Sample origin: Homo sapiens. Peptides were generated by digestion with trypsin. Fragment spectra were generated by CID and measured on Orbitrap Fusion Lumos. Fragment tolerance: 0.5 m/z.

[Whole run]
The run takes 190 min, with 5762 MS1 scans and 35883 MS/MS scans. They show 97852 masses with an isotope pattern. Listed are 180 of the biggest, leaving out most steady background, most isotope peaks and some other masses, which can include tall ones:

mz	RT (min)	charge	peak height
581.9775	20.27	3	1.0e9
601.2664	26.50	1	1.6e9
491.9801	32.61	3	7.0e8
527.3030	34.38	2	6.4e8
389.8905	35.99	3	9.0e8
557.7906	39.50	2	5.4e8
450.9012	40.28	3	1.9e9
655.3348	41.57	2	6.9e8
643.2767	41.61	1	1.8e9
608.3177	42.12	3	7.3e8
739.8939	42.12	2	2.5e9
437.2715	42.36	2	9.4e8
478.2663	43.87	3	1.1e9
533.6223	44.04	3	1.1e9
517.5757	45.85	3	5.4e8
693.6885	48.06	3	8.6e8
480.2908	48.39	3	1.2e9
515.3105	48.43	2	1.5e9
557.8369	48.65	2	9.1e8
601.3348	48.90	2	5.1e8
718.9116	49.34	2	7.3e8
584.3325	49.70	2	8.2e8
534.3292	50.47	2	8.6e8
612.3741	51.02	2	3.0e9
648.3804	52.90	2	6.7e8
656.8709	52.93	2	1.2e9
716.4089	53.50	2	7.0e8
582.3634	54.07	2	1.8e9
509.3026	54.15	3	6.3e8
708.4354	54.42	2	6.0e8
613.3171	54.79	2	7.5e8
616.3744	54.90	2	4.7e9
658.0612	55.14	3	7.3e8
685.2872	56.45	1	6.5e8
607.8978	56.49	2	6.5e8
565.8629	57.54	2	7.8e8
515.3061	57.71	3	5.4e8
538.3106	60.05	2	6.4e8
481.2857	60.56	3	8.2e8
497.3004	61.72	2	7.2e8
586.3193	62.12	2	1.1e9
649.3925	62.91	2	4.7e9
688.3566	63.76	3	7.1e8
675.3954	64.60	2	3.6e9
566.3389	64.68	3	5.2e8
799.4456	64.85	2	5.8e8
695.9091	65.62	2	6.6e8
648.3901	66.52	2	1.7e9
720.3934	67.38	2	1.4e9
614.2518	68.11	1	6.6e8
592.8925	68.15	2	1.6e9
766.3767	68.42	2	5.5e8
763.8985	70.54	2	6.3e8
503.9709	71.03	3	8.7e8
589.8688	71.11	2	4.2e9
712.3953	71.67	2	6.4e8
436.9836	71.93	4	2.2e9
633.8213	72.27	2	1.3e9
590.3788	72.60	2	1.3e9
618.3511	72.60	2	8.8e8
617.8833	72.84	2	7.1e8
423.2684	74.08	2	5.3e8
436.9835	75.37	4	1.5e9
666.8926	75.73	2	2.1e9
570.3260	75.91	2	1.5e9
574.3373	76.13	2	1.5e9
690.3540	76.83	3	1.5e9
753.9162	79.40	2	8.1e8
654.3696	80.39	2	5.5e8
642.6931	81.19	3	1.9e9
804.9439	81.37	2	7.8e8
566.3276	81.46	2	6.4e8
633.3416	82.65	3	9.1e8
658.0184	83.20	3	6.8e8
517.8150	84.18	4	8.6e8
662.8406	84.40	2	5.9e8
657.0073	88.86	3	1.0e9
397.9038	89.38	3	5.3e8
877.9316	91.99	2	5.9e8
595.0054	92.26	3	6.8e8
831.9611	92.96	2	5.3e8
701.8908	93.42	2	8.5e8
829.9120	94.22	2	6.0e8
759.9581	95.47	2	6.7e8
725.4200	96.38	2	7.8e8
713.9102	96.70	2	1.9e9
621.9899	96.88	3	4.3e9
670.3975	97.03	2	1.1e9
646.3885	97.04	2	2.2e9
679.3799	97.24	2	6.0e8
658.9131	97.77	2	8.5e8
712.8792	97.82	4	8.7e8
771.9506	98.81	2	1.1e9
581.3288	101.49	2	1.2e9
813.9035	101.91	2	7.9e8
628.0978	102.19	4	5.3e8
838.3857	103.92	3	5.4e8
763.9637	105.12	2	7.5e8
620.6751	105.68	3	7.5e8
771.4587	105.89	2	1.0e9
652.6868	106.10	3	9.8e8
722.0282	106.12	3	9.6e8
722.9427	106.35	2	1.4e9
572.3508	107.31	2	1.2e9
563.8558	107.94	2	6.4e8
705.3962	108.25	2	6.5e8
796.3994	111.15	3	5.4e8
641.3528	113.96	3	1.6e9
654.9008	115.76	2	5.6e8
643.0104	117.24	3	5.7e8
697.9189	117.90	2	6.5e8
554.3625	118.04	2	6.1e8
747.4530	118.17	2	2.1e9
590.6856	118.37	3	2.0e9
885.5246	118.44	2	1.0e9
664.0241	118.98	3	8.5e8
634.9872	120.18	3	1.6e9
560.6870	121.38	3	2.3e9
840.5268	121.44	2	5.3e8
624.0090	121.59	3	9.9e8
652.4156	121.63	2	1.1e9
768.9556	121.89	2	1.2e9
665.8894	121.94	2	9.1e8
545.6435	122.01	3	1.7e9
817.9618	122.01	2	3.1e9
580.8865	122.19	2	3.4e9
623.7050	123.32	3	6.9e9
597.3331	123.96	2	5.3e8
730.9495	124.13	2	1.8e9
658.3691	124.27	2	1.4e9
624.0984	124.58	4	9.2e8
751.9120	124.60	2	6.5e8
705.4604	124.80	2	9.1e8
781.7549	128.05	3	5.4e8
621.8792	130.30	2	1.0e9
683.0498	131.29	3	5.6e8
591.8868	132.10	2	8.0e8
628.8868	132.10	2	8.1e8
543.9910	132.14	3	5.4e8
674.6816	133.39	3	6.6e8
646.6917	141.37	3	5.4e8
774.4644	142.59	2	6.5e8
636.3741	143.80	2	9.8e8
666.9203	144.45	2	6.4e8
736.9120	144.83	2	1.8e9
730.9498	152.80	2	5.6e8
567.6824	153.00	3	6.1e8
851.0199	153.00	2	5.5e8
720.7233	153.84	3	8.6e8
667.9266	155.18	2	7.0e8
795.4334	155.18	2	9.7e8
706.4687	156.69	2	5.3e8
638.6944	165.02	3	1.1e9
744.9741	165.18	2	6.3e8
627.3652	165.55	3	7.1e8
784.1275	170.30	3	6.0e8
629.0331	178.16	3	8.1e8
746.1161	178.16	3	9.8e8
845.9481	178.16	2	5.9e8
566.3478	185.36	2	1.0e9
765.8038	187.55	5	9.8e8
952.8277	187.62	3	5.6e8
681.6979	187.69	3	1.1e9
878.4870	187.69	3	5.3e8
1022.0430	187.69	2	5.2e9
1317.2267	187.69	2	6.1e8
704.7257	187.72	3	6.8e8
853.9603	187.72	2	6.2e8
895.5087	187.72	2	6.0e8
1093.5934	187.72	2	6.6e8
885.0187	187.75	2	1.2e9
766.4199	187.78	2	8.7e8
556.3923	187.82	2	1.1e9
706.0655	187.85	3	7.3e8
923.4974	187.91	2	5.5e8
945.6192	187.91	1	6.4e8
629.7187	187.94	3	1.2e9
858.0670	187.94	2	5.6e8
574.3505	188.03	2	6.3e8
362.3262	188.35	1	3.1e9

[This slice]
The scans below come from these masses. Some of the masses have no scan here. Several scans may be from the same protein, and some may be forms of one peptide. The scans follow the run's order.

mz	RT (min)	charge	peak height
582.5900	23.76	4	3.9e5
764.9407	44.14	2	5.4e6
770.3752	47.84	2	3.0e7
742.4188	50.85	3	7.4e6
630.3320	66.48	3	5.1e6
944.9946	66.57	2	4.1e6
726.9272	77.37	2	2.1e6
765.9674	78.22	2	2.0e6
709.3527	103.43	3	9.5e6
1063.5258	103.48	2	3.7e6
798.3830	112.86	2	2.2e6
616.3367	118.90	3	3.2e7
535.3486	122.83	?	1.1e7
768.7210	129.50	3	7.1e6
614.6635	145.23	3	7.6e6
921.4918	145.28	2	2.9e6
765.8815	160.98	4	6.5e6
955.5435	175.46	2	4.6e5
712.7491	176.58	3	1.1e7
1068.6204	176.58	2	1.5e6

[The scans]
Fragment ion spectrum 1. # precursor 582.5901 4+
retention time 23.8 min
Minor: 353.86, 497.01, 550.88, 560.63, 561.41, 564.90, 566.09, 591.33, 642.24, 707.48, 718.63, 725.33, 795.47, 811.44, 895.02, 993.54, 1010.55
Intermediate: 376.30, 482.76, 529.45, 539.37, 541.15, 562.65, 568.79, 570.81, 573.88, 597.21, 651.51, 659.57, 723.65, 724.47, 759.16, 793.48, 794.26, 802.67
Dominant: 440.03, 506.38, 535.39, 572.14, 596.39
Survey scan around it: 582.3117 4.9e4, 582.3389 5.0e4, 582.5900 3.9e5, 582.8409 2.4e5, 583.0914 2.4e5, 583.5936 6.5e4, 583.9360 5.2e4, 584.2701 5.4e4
Peptide candidates:
* [+229.1629]-K[+229.1629]K[+229.1629]EEDQASQGYK[+229.1629], probability 0.99
From: Rho GTPase-activating protein 35 (ARHGAP35, Q9NRY4)
What each peak is:
- 376.30: y1
- 482.76: b6 3+
- 497.01: y7-H2O 2+
- 535.39: b8 3+
- 539.37: y2
- 596.39: y3
- 651.51: b11 3+
- 659.57: b5 2+
- 707.48: y4-NH3
- 723.65: b6 2+
- 724.47: y4
- 725.33: y4 13C
- 759.16: b7 2+
- 793.48: y5-H2O or b8-H2O 2+
- 802.67: b8 2+
- 811.44: y5
- 895.02: b10 2+
- 993.54: y7-NH3
- 1010.55: y7

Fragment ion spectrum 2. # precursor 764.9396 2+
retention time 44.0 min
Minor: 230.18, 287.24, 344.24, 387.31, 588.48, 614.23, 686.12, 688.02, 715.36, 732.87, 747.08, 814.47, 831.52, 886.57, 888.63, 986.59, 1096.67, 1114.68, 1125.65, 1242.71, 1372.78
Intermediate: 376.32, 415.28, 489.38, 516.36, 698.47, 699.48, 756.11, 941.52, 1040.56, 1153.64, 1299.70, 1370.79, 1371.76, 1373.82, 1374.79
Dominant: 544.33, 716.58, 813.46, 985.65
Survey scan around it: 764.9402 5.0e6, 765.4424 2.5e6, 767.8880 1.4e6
Peptide candidates:
* [+229.1629]-GGAEPGDQVIK[+229.1629], probability 0.99
From: Period circadian protein homolog 1 (PER1, O15534)
What each peak is:
- 287.24: b1
- 344.24: b2
- 376.32: y1
- 387.31: a3
- 415.28: b3
- 489.38: y2
- 516.36: a4
- 544.33: b4
- 588.48: y3
- 698.47: b6 or y4-H2O
- 699.48: y4-NH3
- 716.58: y4
- 756.11: p-H2O 2+
- 813.46: b7
- 831.52: y5
- 888.63: y6
- 941.52: b8
- 985.65: y7
- 986.59: y7 13C
- 1040.56: b9
- 1096.67: y8-H2O
- 1114.68: y8
- 1125.65: a10
- 1153.64: b10
- 1242.71: y10

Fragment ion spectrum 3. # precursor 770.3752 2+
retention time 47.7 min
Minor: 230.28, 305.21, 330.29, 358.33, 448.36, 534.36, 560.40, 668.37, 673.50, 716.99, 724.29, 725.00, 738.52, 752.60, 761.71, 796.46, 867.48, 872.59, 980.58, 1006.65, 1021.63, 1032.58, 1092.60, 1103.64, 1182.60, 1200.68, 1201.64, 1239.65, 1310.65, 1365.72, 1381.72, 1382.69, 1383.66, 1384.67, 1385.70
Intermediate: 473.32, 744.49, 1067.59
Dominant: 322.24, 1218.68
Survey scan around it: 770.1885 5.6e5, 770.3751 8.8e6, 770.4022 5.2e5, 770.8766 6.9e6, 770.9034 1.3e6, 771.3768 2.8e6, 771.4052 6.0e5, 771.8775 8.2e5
Peptide candidates:
* [+229.1629]-QDSLAQC[+57.0215]ADFR, probability 0.99
From: Protein HIRA (HIRA, P54198)
What each peak is:
- 305.21: y2-NH3
- 322.24: y2
- 330.29: a1
- 358.33: b1
- 473.32: b2
- 534.36: y9 2+
- 560.40: b3
- 668.37: y5
- 673.50: b4
- 744.49: b5
- 761.71: p-H2O 2+
- 796.46: y6
- 867.48: y7
- 872.59: b6
- 980.58: y8
- 1032.58: b7
- 1067.59: y9
- 1103.64: b8
- 1182.60: y10
- 1200.68: b9-H2O
- 1201.64: b9-NH3
- 1218.68: b9
- 1365.72: b10

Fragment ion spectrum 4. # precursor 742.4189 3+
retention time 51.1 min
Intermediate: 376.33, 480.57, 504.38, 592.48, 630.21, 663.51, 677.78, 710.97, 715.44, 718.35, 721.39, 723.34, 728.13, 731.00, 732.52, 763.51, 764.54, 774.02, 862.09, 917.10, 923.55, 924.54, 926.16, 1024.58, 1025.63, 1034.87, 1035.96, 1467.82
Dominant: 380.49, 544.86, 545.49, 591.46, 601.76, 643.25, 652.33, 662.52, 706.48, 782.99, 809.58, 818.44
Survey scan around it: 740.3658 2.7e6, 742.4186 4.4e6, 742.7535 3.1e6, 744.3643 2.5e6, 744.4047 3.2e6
Peptide candidates:
* [+229.1629]-K[+229.1629]GDTVELTC[+57.0215]TASQK[+229.1629], probability 0.99
From: T-cell surface glycoprotein CD4 (CD4, P01730)
What each peak is:
- 376.33: y1
- 380.49: b3 2+
- 480.57: b5 2+
- 504.38: y2
- 544.86: b6 2+
- 591.46: y3
- 592.48: y3 13C
- 601.76: b7 2+
- 652.33: b8 2+
- 662.52: y4
- 663.51: y4 13C
- 723.34: b9-H2O 2+ or b9-NH3 2+
- 763.51: y5
- 764.54: y5 13C
- 818.44: b11 2+
- 923.55: y6
- 924.54: y6 13C
- 1024.58: y7

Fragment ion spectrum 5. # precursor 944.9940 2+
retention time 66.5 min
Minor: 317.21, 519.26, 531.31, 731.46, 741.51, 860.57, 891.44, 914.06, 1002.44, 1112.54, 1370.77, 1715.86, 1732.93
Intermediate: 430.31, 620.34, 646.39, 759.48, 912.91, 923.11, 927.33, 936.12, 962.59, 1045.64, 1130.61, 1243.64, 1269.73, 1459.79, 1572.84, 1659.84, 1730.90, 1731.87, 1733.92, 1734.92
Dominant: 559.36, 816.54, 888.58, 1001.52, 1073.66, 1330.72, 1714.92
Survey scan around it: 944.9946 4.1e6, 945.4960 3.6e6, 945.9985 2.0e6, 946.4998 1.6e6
Peptide candidates:
* [+229.1629]-SLESLEGQPVTTQDR, probability 0.99
From: Centriolin (CNTRL, Q7Z7A1)
What each peak is:
- 317.21: b1
- 430.31: b2
- 519.26: y4
- 531.31: a3
- 559.36: b3
- 620.34: y5
- 646.39: b4
- 731.46: a5
- 741.51: b5-H2O
- 759.48: b5
- 816.54: y7
- 860.57: a6
- 888.58: b6
- 936.12: p-H2O 2+
- 1001.52: y9
- 1002.44: y9 13C
- 1045.64: a8
- 1073.66: b8
- 1112.54: y10-H2O
- 1130.61: y10
- 1243.64: y11
- 1269.73: b10
- 1330.72: y12
- 1370.77: b11
- 1459.79: y13
- 1572.84: y14
- 1714.92: b14
- 1715.86: b14 13C

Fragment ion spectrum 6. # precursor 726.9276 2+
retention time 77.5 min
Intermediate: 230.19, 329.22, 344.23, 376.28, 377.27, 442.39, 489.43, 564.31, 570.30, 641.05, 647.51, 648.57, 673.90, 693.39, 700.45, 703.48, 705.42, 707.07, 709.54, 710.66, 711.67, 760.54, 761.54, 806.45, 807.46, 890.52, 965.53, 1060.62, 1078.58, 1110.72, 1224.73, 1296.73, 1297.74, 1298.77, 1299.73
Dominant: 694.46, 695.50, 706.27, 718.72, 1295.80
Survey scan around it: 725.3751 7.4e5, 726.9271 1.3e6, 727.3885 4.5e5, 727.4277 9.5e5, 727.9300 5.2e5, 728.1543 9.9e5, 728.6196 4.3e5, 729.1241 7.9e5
Peptide candidates:
* [+229.1629]-NGYEIGTIK[+229.1629], probability 0.99
From: Oxidoreductase NAD-binding domain-containing protein 1 (OXNAD1, Q96HP4)
What each peak is:
- 344.23: b1
- 376.28: y1
- 489.43: y2
- 564.31: b3
- 647.51: y4
- 693.39: b4
- 760.54: y5
- 806.45: b5
- 1060.62: b8-NH3

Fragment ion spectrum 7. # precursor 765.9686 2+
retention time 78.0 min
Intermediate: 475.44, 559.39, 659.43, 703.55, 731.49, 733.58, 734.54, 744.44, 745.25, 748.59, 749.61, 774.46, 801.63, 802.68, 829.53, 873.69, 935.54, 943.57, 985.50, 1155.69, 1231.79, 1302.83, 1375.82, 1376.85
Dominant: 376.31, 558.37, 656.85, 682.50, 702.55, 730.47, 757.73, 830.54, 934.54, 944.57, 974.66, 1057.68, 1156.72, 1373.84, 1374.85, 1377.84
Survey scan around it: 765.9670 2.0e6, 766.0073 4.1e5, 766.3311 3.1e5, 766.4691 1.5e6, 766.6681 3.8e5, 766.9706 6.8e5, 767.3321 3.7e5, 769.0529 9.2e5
Peptide candidates:
* [+229.1629]-AQETAVNLVK[+229.1629], probability 0.99
From: Centriolin (CNTRL, Q7Z7A1)
What each peak is:
- 376.31: y1
- 475.44: y2
- 558.37: b3
- 659.43: b4
- 702.55: y4
- 730.47: b5
- 731.49: b5 13C
- 801.63: y5
- 829.53: b6
- 943.57: b7
- 1155.69: b9

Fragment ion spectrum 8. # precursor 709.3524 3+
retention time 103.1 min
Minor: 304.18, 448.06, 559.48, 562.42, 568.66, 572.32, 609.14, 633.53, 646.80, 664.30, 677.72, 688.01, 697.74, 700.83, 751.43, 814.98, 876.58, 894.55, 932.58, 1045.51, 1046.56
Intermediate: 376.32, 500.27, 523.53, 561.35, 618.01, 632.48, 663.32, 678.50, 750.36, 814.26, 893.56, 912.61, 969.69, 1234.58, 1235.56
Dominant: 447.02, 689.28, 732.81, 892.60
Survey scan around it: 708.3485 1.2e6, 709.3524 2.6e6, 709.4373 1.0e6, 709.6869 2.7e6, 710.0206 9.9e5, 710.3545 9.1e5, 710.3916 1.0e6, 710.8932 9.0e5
Peptide candidates:
* [+42.0106]-M[+15.9949]NPVYSPGSSGVPYANAK[+229.1629], probability 0.99
From: Myelin-associated neurite-outgrowth inhibitor (FAM168B, A1KXE4)
What each peak is:
- 304.18: b2
- 376.32: y1
- 447.02: y6 2+
- 500.27: b4
- 561.35: y3
- 562.42: y3 13C
- 618.01: b12 2+
- 632.48: y4
- 663.32: b5
- 664.30: b5 13C
- 689.28: y12 2+
- 732.81: y13 2+
- 750.36: b6
- 751.43: b6 13C
- 814.26: y14 2+
- 892.60: y6
- 1234.58: b12

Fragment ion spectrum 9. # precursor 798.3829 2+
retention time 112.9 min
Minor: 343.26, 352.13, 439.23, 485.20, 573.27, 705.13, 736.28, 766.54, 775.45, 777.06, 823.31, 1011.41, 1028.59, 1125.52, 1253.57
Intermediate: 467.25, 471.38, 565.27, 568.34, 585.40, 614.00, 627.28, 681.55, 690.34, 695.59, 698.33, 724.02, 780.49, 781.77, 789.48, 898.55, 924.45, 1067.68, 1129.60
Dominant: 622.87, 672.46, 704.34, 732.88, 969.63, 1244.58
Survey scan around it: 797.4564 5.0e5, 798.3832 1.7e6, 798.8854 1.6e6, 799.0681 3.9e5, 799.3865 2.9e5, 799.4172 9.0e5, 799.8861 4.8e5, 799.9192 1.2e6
Peptide candidates:
* [+229.1629]-LQNSPEAC[+57.0215]DYGL, probability 0.99
From: Glutathione S-transferase omega-1 (GSTO1, P78417)
What each peak is:
- 343.26: b1
- 352.13: y3
- 467.25: y4
- 471.38: b2
- 568.34: b3-NH3
- 585.40: b3
- 627.28: y5
- 672.46: b4
- 698.33: y6
- 789.48: p-H2O 2+
- 898.55: b6
- 924.45: y8
- 969.63: b7
- 1011.41: y9
- 1125.52: y10
- 1129.60: b8
- 1244.58: b9
- 1253.57: y11

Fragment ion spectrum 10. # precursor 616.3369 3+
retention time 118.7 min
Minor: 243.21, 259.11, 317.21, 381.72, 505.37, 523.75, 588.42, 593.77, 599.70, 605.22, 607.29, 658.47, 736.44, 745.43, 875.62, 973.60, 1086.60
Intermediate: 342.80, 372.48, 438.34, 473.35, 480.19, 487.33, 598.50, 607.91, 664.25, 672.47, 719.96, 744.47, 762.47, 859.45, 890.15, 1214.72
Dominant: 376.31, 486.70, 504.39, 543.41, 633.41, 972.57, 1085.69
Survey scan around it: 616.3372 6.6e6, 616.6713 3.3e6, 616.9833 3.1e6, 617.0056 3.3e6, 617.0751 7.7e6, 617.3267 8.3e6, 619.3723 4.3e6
Peptide candidates:
* [+229.1629]-WAQEDLLEEQK[+229.1629], probability 0.99
From: Transcriptional adapter 3 (TADA3, O75528)
What each peak is:
- 317.21: y3 2+
- 376.31: y1
- 381.72: y4 2+
- 438.34: y5 2+
- 486.70: b6 2+
- 504.39: y2
- 505.37: y2 13C
- 543.41: b7 2+
- 607.91: b8 2+ or y8-H2O 2+
- 633.41: y3
- 672.47: b9 2+
- 736.44: b10 2+
- 744.47: b4
- 762.47: y4
- 859.45: b5
- 875.62: y5
- 972.57: b6
- 973.60: b6 13C
- 1085.69: b7
- 1214.72: b8

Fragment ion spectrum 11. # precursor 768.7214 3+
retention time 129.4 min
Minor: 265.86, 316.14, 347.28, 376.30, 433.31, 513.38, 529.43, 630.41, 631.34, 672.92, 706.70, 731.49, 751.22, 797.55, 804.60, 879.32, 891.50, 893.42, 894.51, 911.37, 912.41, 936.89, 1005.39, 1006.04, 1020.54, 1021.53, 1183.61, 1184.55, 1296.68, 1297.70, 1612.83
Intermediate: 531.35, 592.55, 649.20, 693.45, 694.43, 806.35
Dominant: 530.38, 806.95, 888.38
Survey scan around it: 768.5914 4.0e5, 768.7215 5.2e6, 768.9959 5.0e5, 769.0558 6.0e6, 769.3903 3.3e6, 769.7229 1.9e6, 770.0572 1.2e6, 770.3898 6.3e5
Peptide candidates:
* [+229.1629]-ESAITC[+57.0215]EYLDEAYPGK[+229.1629], probability 0.99
From: Glutathione S-transferase omega-1 (GSTO1, P78417)
What each peak is:
- 376.30: y1
- 433.31: y2
- 530.38: y3
- 531.35: y3 13C
- 592.55: b8 2+
- 630.41: b4
- 631.34: b4 13C
- 649.20: b9 2+
- 693.45: y4
- 694.43: y4 13C
- 731.49: b5
- 797.55: b12-H2O 2+
- 806.35: b12 2+
- 888.38: b13 2+
- 891.50: b6
- 1020.54: b7
- 1183.61: b8
- 1296.68: b9

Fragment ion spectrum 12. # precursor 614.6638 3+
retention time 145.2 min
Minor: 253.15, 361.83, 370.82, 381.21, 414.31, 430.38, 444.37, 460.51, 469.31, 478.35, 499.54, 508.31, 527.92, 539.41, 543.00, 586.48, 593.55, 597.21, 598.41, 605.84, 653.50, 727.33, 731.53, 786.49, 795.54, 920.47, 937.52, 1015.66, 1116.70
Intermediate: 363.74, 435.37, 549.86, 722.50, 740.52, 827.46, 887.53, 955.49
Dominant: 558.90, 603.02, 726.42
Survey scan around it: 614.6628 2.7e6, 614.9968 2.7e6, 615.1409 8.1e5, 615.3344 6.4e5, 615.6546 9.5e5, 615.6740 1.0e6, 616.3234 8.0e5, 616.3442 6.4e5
Peptide candidates:
* [+229.1629]-LPVNSFQTPTFQPH, probability 0.99
From: Rho GTPase-activating protein 35 (ARHGAP35, Q9NRY4)
What each peak is:
- 253.15: y2
- 363.74: y6 2+
- 381.21: y3
- 414.31: y7 2+
- 469.31: y8-H2O 2+
- 478.35: y8 2+
- 499.54: b7-H2O 2+
- 508.31: b7 2+
- 539.41: b3
- 543.00: y9-H2O 2+
- 549.86: b8-H2O 2+
- 558.90: b8 2+
- 586.48: y10-H2O 2+
- 653.50: b4
- 722.50: b5-H2O or b11-H2O 2+
- 726.42: y6
- 727.33: y6 13C
- 731.53: b11 2+
- 740.52: b5
- 786.49: b12-H2O 2+
- 795.54: b12 2+
- 827.46: y7
- 887.53: b6
- 937.52: y8-H2O
- 955.49: y8
- 1015.66: b7
- 1116.70: b8

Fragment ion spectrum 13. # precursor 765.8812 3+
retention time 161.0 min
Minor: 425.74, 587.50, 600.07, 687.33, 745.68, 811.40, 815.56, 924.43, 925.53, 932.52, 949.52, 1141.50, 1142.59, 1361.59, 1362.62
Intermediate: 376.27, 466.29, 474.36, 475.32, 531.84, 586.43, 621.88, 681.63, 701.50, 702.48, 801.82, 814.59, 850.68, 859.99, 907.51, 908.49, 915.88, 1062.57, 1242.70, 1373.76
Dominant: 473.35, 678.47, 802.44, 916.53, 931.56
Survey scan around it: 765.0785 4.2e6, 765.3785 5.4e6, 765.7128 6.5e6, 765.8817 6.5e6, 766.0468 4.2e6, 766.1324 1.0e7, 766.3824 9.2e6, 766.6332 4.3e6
Peptide candidates: unidentified

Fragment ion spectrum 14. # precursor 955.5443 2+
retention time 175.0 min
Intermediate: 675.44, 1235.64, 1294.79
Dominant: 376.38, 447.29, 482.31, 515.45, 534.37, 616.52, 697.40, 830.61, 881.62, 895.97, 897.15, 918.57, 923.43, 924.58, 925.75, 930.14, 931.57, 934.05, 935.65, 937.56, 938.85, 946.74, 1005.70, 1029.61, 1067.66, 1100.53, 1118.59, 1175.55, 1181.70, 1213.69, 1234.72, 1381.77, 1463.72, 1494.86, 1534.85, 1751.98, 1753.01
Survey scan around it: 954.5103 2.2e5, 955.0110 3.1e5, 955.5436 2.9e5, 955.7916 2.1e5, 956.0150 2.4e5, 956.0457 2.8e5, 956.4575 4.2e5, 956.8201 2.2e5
Peptide candidates:
* [+229.1629]-WLSINGEAIYASK[+229.1629], probability 0.99
From: Tissue alpha-L-fucosidase (FUCA1, P04066)
What each peak is:
- 376.38: y1
- 534.37: y3
- 616.52: b3
- 697.40: y4
- 881.62: y6
- 946.74: p-H2O 2+
- 1029.61: b7
- 1067.66: y8
- 1100.53: b8
- 1181.70: y9
- 1213.69: b9
- 1294.79: y10
- 1381.77: y11
- 1494.86: y12
- 1534.85: b12

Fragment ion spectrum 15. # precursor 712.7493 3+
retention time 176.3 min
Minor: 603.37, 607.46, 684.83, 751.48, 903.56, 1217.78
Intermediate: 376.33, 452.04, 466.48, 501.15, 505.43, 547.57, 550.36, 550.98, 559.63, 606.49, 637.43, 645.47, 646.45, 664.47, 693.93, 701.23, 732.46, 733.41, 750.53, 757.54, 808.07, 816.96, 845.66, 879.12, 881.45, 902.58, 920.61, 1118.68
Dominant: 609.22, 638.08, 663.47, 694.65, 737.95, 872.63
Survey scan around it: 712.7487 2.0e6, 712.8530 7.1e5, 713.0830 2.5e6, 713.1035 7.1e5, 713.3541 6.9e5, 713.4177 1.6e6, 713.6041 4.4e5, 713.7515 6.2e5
Peptide candidates:
* [+229.1629]-IPTYNISVVGLSGTEK[+229.1629], probability 0.99
From: Rho GTPase-activating protein 35 (ARHGAP35, Q9NRY4)
What each peak is:
- 376.33: y1
- 466.48: b6 2+
- 505.43: y2
- 550.36: b8-H2O 2+
- 559.63: b8 2+
- 603.37: y10 2+
- 606.49: y3
- 607.46: y3 13C
- 609.22: b9 2+
- 637.43: b10 2+
- 645.47: y4-H2O
- 663.47: y4
- 664.47: y4 13C
- 693.93: b11 2+
- 732.46: y5-H2O
- 733.41: y5-H2O 13C
- 750.53: y5
- 751.48: y5 13C
- 816.96: b14 2+
- 845.66: y6-H2O
- 881.45: b15 2+
- 902.58: y7-H2O
- 920.61: y7
- 1118.68: y9

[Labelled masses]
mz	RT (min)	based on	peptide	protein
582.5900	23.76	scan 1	[+229.1629]-K[+229.1629]K[+229.1629]EEDQASQGYK[+229.1629]	ARHGAP35
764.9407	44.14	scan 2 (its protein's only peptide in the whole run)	[+229.1629]-GGAEPGDQVIK[+229.1629]	PER1 (rests on one peptide)
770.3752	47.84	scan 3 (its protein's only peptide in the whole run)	[+229.1629]-QDSLAQC[+57.0215]ADFR	HIRA (rests on one peptide)
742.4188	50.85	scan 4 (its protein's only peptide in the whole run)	[+229.1629]-K[+229.1629]GDTVELTC[+57.0215]TASQK[+229.1629]	CD4 (rests on one peptide)
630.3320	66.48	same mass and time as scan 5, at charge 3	[+229.1629]-SLESLEGQPVTTQDR	CNTRL
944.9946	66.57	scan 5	[+229.1629]-SLESLEGQPVTTQDR	CNTRL
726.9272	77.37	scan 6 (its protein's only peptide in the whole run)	[+229.1629]-NGYEIGTIK[+229.1629]	OXNAD1 (rests on one peptide)
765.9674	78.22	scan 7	[+229.1629]-AQETAVNLVK[+229.1629]	CNTRL
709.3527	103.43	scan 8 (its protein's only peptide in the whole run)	[+42.0106]-M[+15.9949]NPVYSPGSSGVPYANAK[+229.1629]	FAM168B (rests on one peptide)
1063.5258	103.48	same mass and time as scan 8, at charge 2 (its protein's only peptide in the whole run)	[+42.0106]-M[+15.9949]NPVYSPGSSGVPYANAK[+229.1629]	FAM168B (rests on one peptide)
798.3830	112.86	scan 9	[+229.1629]-LQNSPEAC[+57.0215]DYGL	GSTO1
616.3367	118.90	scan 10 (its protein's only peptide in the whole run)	[+229.1629]-WAQEDLLEEQK[+229.1629]	TADA3 (rests on one peptide)
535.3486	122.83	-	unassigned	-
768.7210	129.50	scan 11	[+229.1629]-ESAITC[+57.0215]EYLDEAYPGK[+229.1629]	GSTO1
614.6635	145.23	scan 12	[+229.1629]-LPVNSFQTPTFQPH	ARHGAP35
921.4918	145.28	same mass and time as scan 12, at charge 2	[+229.1629]-LPVNSFQTPTFQPH	ARHGAP35
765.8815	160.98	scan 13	unassigned	-
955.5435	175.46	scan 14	[+229.1629]-WLSINGEAIYASK[+229.1629]	FUCA1
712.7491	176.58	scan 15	[+229.1629]-IPTYNISVVGLSGTEK[+229.1629]	ARHGAP35
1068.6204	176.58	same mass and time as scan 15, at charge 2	[+229.1629]-IPTYNISVVGLSGTEK[+229.1629]	ARHGAP35

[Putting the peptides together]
- Scans 1, 12 and 15: 3 peptides of Rho GTPase-activating protein 35 (ARHGAP35, Q9NRY4). These scans cover residues 11-26, 646-659 and 1188-1199 of its 1499 residues.
- Scans 5 and 7: 2 peptides of Centriolin (CNTRL, Q7Z7A1). These scans cover residues 246-260 and 1484-1493 of its 2325 residues.
- Scans 9 and 11: 2 peptides of Glutathione S-transferase omega-1 (GSTO1, P78417). These scans cover residues 85-100 and 230-241 of its 241 residues.